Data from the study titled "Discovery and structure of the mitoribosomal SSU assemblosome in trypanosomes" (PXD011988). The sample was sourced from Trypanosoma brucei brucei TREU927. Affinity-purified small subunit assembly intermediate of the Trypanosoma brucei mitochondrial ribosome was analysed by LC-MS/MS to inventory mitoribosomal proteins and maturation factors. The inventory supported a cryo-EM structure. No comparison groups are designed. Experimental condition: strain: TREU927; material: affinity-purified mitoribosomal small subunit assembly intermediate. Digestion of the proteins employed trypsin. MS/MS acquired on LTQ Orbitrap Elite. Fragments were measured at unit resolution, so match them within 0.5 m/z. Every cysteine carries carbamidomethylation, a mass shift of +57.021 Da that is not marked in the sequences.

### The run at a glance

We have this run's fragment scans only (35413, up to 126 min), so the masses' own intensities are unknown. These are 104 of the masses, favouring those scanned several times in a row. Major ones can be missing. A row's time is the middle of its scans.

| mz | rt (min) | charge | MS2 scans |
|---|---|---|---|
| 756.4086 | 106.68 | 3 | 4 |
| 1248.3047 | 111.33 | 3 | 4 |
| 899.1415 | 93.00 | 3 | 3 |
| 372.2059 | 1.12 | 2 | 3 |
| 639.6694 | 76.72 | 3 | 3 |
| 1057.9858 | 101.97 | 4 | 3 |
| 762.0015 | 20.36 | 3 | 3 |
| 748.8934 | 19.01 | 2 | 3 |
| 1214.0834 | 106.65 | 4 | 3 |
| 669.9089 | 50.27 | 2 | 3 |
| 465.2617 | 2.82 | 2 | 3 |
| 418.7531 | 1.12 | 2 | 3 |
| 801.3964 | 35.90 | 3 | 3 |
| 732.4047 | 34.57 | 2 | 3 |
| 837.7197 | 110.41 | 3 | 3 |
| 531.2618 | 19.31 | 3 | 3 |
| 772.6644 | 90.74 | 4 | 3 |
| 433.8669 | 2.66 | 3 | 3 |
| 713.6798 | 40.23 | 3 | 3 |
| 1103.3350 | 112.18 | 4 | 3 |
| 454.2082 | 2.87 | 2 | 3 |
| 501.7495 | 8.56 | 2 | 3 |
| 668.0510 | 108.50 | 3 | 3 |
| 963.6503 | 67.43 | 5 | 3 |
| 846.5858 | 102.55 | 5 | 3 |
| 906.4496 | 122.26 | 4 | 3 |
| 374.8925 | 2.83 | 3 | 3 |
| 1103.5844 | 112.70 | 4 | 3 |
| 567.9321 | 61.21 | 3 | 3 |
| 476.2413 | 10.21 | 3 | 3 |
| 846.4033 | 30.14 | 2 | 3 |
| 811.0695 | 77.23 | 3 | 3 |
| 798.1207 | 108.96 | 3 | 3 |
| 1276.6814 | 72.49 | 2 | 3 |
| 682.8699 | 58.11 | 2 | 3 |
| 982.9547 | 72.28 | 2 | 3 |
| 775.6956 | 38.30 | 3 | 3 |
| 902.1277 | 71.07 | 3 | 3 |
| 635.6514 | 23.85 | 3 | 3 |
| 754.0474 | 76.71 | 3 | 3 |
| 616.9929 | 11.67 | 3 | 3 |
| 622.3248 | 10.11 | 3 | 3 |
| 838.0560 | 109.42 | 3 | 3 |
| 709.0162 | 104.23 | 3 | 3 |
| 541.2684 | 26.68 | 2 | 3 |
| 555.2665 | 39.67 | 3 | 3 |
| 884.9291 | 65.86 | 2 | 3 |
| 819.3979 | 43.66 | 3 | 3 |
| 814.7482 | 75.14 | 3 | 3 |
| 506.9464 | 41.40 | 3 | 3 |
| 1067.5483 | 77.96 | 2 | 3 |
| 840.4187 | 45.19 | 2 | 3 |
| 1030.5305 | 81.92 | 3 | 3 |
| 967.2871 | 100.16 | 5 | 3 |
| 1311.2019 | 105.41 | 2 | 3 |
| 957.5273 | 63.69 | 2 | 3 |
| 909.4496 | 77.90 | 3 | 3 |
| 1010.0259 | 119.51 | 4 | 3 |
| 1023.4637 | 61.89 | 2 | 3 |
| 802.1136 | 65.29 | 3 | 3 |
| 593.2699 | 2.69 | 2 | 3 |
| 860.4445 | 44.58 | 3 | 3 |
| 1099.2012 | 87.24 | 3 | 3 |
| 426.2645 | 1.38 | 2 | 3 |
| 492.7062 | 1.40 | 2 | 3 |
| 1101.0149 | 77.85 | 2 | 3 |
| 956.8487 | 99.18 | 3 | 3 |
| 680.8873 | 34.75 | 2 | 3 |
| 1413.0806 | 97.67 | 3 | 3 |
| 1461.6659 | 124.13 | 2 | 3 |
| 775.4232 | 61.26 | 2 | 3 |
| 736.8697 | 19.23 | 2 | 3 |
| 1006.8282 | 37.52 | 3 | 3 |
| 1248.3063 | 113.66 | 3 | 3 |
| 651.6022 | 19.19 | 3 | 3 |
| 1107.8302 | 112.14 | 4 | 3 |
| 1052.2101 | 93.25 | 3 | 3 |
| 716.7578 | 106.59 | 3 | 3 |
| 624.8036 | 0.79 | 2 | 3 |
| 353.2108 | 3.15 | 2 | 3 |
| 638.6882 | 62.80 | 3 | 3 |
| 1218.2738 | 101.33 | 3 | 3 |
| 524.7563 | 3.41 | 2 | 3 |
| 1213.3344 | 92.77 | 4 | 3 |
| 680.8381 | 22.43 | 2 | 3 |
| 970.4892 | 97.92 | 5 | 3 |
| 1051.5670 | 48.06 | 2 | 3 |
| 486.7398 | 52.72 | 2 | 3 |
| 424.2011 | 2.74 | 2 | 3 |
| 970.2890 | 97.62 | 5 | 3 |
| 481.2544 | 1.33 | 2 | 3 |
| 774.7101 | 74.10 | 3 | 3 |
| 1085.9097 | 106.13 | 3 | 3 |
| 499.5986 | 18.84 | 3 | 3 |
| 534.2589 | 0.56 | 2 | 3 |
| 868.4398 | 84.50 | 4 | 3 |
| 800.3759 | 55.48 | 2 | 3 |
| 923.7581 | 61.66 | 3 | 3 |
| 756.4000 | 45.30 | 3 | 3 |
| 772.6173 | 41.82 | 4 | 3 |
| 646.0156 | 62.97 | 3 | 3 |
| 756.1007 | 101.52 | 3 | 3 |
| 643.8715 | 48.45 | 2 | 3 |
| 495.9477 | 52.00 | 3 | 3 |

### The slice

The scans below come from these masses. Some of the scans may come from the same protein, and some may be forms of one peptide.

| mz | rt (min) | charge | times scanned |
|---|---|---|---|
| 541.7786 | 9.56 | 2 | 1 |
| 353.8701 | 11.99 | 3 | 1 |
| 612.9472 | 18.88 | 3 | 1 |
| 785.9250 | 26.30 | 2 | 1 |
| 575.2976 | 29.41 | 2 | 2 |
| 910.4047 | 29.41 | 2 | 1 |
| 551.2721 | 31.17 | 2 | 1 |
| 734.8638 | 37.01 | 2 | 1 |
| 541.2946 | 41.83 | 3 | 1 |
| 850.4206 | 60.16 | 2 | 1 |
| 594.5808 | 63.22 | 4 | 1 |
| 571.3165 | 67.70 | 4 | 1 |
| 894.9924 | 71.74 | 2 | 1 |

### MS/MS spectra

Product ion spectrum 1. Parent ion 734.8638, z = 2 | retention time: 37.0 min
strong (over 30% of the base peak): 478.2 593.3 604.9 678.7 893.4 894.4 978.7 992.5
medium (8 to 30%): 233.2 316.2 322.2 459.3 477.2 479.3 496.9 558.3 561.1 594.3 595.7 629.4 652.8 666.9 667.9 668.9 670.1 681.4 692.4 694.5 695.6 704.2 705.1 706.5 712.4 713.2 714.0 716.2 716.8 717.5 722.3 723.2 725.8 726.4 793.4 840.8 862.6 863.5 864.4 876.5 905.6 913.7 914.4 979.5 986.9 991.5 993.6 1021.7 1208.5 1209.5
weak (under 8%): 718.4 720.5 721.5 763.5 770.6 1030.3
Annotation: 322.2 is y2 | 478.2 is y4 | 593.3 is y5 | 893.4 is y7 | 992.5 is y8 | 496.9 is y8++ | 1208.5 is y10 | 604.9 is y10++ | 678.7 is y11++ | 477.2 is b4 | 876.5 is b7 | 991.5 is b8 | 459.3 is b4-H2O | 558.3 is b5-H2O | 721.5 is b6-H2O | 1030.3 is b9-H2O | 233.2 is a2 | 725.8 is precursor-H2O++ | 479.3 is y4 isotope | 594.3 is y5 isotope | 894.4 is y7 isotope | 993.6 is y8 isotope | 1209.5 is y10 isotope
Potential peptides:
* LFSEVYHDGVFR [99%]
Protein: ATP-dependent RNA helicase (Tb04.1H19.1490, D6XFK8)

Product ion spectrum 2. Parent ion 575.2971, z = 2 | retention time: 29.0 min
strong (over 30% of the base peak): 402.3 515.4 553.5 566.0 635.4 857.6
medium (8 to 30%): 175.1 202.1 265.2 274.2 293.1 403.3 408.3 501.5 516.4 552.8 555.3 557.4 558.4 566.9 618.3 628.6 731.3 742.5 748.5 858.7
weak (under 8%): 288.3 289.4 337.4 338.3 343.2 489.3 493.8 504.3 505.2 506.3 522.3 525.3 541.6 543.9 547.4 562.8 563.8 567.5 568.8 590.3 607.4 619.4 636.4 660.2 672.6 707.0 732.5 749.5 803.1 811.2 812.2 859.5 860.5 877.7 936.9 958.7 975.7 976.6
Annotation: 175.1 is y1 | 274.2 is y2 | 402.3 is y3 | 515.4 is y4 | 628.6 is y5 | 742.5 is y6 | 857.6 is y7 | 293.1 is b2 | 408.3 is b3 | 522.3 is b4 | 635.4 is b5 | 748.5 is b6 | 975.7 is b8 | 504.3 is b4-H2O | 505.2 is b4-NH3 | 618.3 is b5-NH3 | 731.3 is b6-NH3 | 958.7 is b8-NH3 | 265.2 is a2 | 607.4 is a5 | 566.0 is precursor-H2O++ | 403.3 is y3 isotope | 516.4 is y4 isotope | 619.4 is b5-NH3 isotope | 636.4 is b5 isotope | 732.5 is b6-NH3 isotope | 749.5 is b6 isotope | 858.7 is y7 isotope
Potential peptides:
* YEDNILQVR [99%]
Protein: ATP-dependent RNA helicase (Tb04.1H19.1490, D6XFK8)

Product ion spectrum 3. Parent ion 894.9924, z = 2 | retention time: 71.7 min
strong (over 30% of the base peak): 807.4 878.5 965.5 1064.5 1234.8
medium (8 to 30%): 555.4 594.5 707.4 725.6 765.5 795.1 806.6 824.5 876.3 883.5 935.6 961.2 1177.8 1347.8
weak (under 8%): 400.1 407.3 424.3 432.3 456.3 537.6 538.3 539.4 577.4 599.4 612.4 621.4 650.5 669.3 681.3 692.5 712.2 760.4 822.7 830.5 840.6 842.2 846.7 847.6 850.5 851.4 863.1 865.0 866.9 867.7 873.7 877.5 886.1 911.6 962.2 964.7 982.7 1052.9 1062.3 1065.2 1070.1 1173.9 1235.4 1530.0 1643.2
Annotation: 432.3 is y4 | 692.5 is y6 | 807.4 is y7 | 878.5 is y8 | 965.5 is y9 | 1064.5 is y10 | 1177.8 is y11 | 1234.8 is y12 | 1347.8 is y13 | 795.1 is y15++ | 555.4 is b5 | 612.4 is b6 | 725.6 is b7 | 824.5 is b8 | 911.6 is b9 | 982.7 is b10 | 424.3 is b4-H2O | 594.5 is b6-H2O | 707.4 is b7-H2O | 806.6 is b8-H2O | 964.7 is b10-H2O | 886.1 is precursor-H2O++
Potential peptides:
* SILQLGLVSADMETALK [99%]
Protein: ATP-dependent RNA helicase (Tb04.1H19.1490, D6XFK8)

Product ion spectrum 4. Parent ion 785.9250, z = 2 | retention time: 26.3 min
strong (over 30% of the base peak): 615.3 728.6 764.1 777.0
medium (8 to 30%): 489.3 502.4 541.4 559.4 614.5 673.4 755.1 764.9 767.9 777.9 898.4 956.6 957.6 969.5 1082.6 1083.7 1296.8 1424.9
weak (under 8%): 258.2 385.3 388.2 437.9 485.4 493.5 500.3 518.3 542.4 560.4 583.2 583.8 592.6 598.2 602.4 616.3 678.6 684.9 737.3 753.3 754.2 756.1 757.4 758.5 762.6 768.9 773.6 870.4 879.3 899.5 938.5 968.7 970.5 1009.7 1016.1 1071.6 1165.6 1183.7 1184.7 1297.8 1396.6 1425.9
Annotation: 388.2 is y3 | 489.3 is y4 | 602.4 is y5 | 673.4 is y6 | 956.6 is y9 | 1071.6 is y10 | 614.5 is y11++ | 728.6 is y13++ | 500.3 is b4 | 615.3 is b5 | 898.4 is b8 | 969.5 is b9 | 1082.6 is b10 | 1183.7 is b11 | 1296.8 is b12 | 1424.9 is b13 | 258.2 is y2-NH3 | 938.5 is y9-H2O | 598.2 is b5-NH3 | 1165.6 is b11-H2O | 870.4 is a8 | 777.0 is precursor-H2O++ | 616.3 is b5 isotope | 899.5 is b8 isotope | 957.6 is y9 isotope | 970.5 is b9 isotope | 1083.7 is b10 isotope | 1184.7 is b11 isotope | 1297.8 is b12 isotope | 1425.9 is b13 isotope
Potential peptides:
* DVERDPSVALTLQK [99%]
Protein: ATP-dependent RNA helicase (Tb04.1H19.1490, D6XFK8)

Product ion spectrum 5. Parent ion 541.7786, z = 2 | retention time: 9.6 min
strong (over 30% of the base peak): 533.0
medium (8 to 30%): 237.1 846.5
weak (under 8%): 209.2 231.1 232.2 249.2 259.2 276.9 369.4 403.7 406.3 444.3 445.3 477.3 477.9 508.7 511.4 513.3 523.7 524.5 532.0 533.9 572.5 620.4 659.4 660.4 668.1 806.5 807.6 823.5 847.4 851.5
Annotation: 444.3 is y4 | 659.4 is y6 | 806.5 is y7 | 403.7 is y7++ | 477.3 is y8++ | 249.2 is a2 | 533.0 is precursor-H2O++ | 445.3 is y4 isotope | 660.4 is y6 isotope
Potential peptides:
* EFFSKPAEK [99%]
Protein: ATP-dependent RNA helicase (Tb04.1H19.1490, D6XFK8)

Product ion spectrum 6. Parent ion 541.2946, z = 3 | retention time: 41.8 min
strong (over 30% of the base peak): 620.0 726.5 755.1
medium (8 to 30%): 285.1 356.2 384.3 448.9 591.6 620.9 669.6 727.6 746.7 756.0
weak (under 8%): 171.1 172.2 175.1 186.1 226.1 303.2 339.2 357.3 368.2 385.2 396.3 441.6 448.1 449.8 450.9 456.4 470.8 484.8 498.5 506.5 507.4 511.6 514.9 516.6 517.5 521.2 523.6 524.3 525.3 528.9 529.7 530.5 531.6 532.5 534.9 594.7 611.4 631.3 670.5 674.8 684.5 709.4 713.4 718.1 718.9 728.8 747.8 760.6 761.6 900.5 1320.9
Annotation: 303.2 is y2 | 448.9 is y7++ | 498.5 is y8++ | 591.6 is y9++ | 620.0 is y10++ | 669.6 is y11++ | 484.8 is y12+++ | 755.1 is y13++ | 171.1 is b2 | 285.1 is b3 | 384.3 is b4 | 709.4 is b7-NH3 | 356.2 is a4 | 726.5 is y12++ or b7 | 385.2 is b4 isotope
Potential peptides:
* LGNVGWVYTITDKR [99%]
Protein: ATP-dependent RNA helicase (Tb04.1H19.1490, D6XFK8)

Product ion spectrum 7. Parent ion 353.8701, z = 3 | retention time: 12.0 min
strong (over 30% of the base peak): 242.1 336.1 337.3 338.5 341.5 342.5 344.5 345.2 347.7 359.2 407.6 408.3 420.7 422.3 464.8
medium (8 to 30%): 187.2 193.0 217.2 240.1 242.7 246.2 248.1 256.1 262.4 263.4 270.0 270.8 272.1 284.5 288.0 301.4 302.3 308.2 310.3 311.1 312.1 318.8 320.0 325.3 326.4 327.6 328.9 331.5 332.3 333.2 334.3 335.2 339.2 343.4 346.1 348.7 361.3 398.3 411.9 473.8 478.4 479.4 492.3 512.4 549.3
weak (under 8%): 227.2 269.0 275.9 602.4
Annotation: 246.2 is y2 | 361.3 is y3 | 492.3 is y4 | 549.3 is y5 | 473.8 is y8++ | 398.3 is b3 | 256.1 is b4++ | 407.6 is b7++ | 242.1 is a2
Potential peptides:
* LRQLGMDVK [99%]
Protein: ATP-dependent RNA helicase (Tb04.1H19.1490, D6XFK8)

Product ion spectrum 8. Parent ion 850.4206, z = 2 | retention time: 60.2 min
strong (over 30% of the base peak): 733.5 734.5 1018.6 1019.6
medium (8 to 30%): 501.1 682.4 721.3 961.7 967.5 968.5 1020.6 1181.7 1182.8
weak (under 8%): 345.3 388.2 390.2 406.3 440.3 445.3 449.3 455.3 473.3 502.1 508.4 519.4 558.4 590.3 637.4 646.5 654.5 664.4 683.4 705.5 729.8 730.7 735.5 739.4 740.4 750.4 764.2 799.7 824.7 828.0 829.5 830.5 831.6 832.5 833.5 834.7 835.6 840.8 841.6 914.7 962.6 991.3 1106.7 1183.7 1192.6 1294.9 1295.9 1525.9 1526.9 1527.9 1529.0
Annotation: 345.3 is y3 | 508.4 is y4 | 733.5 is y6 | 961.7 is y8 | 1018.6 is y9 | 1181.7 is y10 | 1294.9 is y11 | 406.3 is b3 | 519.4 is b4 | 682.4 is b5 | 739.4 is b6 | 967.5 is b8 | 1192.6 is b10 | 1525.9 is b13 | 830.5 is y7-H2O | 388.2 is b3-H2O | 664.4 is b5-H2O | 721.3 is b6-H2O | 501.1 is y9-H2O++ or b4-H2O | 841.6 is precursor-H2O++ | 683.4 is b5 isotope | 734.5 is y6 isotope | 740.4 is b6 isotope | 962.6 is y8 isotope | 968.5 is b8 isotope | 1019.6 is y9 isotope | 1182.8 is y10 isotope | 1295.9 is y11 isotope
Potential peptides:
* EFELYGLDPQYAVR [99%]
Protein: ATP-dependent RNA helicase (Tb04.1H19.1490, D6XFK8)

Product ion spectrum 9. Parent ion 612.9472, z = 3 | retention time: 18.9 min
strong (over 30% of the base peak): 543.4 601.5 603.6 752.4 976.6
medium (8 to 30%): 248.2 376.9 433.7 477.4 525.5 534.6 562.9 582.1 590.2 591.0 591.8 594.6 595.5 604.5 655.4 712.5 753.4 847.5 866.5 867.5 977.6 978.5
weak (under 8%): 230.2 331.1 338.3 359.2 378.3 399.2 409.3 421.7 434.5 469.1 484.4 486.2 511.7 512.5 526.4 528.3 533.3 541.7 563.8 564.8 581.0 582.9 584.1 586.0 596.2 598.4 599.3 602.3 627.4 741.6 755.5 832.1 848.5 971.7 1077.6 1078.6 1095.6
Annotation: 338.3 is y2 | 409.3 is y3 | 752.4 is y6 | 376.9 is y6++ | 866.5 is y7 | 433.7 is y7++ | 541.7 is y9++ | 528.3 is b4 | 627.4 is b5 | 755.5 is b6 | 378.3 is b6++ | 421.7 is b7++ | 486.2 is b8++ | 543.4 is b9++ | 832.1 is b14++ | 248.2 is b2-H2O | 477.4 is b8-H2O++ | 534.6 is b9-H2O++ or b9-NH3++ | 655.4 is y5 or y11++ | 753.4 is y6 isotope | 867.5 is y7 isotope
Potential peptides:
* QHYVVQSENPDMAYR [99%]
Protein: ATP-dependent RNA helicase (Tb04.1H19.1490, D6XFK8)

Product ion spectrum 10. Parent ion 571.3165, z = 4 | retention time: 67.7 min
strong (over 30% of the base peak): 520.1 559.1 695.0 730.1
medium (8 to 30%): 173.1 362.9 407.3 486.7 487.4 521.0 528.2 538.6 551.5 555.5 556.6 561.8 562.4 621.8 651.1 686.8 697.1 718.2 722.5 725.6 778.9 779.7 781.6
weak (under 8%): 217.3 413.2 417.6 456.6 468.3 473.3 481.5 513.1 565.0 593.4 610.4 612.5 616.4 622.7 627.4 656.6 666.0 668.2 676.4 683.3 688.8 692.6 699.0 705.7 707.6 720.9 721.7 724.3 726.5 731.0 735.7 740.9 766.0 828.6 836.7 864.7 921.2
Relative to scan 3, the neutral mass is about 493.27 Da heavier. Recurring here: scan 3's b5, b6 and b7.
Annotation: 593.4 is y10++ | 651.1 is y11++ | 686.8 is y12++ | 779.7 is y14++ | 520.1 is y14+++ | 864.7 is y16++ | 921.2 is y17++ | 695.0 is y19+++ | 555.5 is b5 | 612.5 is b6 | 725.6 is b7 | 173.1 is a2 | 730.1 is y13++ or b14++ | 726.5 is b7 isotope
Potential peptides:
* SILQLGLVSADMETALKDHLK [99%]
Protein: ATP-dependent RNA helicase (Tb04.1H19.1490, D6XFK8)

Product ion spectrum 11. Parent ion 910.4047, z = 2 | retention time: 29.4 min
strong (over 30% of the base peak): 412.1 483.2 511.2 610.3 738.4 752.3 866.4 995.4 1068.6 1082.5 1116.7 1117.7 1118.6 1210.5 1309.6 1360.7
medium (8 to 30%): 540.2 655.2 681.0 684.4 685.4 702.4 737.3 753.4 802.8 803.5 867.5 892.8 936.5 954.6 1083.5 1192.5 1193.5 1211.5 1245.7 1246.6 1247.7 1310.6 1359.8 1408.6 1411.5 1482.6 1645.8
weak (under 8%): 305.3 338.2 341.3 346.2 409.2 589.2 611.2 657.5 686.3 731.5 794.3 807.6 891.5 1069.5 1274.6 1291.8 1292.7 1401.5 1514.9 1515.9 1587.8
Against scan 9, the neutral mass is about 17.02 Da lighter. Recurring here: scan 9's y2, y3, y6 and y7. Shifted by that mass: scan 9's b4 to 511.2, b5 to 610.3, b6 to 738.4.
Annotation: 338.2 is y2 | 409.2 is y3 | 540.2 is y4 | 752.3 is y6 | 866.4 is y7 | 995.4 is y8 | 1082.5 is y9 | 1210.5 is y10 | 1309.6 is y11 | 1408.6 is y12 | 412.1 is b3 | 511.2 is b4 | 610.3 is b5 | 738.4 is b6 | 1068.6 is b9 | 1411.5 is b12 | 1482.6 is b13 | 1645.8 is b14 | 1192.5 is y10-H2O | 1193.5 is y10-NH3 | 936.5 is b8-H2O | 483.2 is a4 | 655.2 is y5 or y11++ | 611.2 is b5 isotope | 753.4 is y6 isotope | 867.5 is y7 isotope | 1069.5 is b9 isotope | 1083.5 is y9 isotope | 1211.5 is y10 isotope | 1310.6 is y11 isotope
Potential peptides:
* [-17.0265]-QHYVVQSENPDMAYR [99%]
Protein: ATP-dependent RNA helicase (Tb04.1H19.1490, D6XFK8)

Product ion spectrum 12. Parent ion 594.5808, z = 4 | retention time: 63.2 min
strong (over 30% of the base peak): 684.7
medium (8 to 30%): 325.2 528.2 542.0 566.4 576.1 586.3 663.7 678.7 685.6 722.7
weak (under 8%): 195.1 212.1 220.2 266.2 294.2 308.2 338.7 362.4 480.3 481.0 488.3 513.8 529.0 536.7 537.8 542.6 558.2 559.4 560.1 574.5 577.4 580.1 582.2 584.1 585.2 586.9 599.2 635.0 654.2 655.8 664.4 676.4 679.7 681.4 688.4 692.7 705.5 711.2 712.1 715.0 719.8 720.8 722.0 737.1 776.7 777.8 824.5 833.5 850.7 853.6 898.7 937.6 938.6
Annotation: 676.4 is y6 | 528.2 is y9++ | 635.0 is y11++ | 663.7 is y12++ | 684.7 is y18+++ | 212.1 is b2 | 325.2 is b3 | 582.2 is b5 | 678.7 is y18-H2O+++ or y18-NH3+++
Potential peptides:
* NPLPCELLLGTLHQLPGPHIR [99%]
Protein: ATP-dependent RNA helicase (Tb04.1H19.1490, D6XFK8)

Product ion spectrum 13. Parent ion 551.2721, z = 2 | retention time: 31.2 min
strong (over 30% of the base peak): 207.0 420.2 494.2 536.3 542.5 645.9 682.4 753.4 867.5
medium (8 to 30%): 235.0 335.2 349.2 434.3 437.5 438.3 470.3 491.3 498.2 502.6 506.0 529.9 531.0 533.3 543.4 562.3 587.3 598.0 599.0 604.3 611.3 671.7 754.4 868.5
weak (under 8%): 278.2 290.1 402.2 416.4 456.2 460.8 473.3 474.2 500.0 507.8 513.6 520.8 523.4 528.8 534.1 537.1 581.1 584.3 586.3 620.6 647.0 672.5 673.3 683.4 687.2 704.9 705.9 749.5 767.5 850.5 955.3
Annotation: 278.2 is y2 | 335.2 is y3 | 498.2 is y4 | 611.3 is y5 | 682.4 is y6 | 753.4 is y7 | 867.5 is y8 | 434.3 is y8++ | 507.8 is y9++ | 235.0 is b2 | 349.2 is b3 | 420.2 is b4 | 491.3 is b5 | 604.3 is b6 | 767.5 is b7 | 955.3 is b9 | 850.5 is y8-NH3 | 402.2 is b4-H2O | 473.3 is b5-H2O | 586.3 is b6-H2O | 587.3 is b6-NH3 | 207.0 is a2 | 542.5 is precursor-H2O++ | 683.4 is y6 isotope | 754.4 is y7 isotope | 868.5 is y8 isotope
Potential peptides:
* SFNAALYGMK [99%]
Protein: ATP-dependent RNA helicase (Tb04.1H19.1490, D6XFK8)

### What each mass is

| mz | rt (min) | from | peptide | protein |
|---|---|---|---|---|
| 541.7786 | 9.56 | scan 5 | EFFSKPAEK | ATP-dependent RNA helicase (D6XFK8) |
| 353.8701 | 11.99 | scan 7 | LRQLGMDVK | ATP-dependent RNA helicase (D6XFK8) |
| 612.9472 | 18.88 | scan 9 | QHYVVQSENPDMAYR | ATP-dependent RNA helicase (D6XFK8) |
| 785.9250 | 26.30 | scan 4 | DVERDPSVALTLQK | ATP-dependent RNA helicase (D6XFK8) |
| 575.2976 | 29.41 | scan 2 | YEDNILQVR | ATP-dependent RNA helicase (D6XFK8) |
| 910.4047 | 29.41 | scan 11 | [-17.0265]-QHYVVQSENPDMAYR | ATP-dependent RNA helicase (D6XFK8) |
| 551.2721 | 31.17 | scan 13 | SFNAALYGMK | ATP-dependent RNA helicase (D6XFK8) |
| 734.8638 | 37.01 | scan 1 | LFSEVYHDGVFR | ATP-dependent RNA helicase (D6XFK8) |
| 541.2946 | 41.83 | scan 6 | LGNVGWVYTITDKR | ATP-dependent RNA helicase (D6XFK8) |
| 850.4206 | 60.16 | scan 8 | EFELYGLDPQYAVR | ATP-dependent RNA helicase (D6XFK8) |
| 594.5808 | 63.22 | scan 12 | NPLPCELLLGTLHQLPGPHIR | ATP-dependent RNA helicase (D6XFK8) |
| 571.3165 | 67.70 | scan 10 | SILQLGLVSADMETALKDHLK | ATP-dependent RNA helicase (D6XFK8) |
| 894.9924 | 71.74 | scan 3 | SILQLGLVSADMETALK | ATP-dependent RNA helicase (D6XFK8) |

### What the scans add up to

- Scans 1, 2, 3, 4, 5, 6, 7, 8, 9, 10, 11, 12 and 13: 12 peptides of ATP-dependent RNA helicase (Tb04.1H19.1490, D6XFK8). These scans cover residues 395-436, 496-504, 507-527, 573-586, 625-653, 656-664, 690-703 and 727-736 of its 739 residues.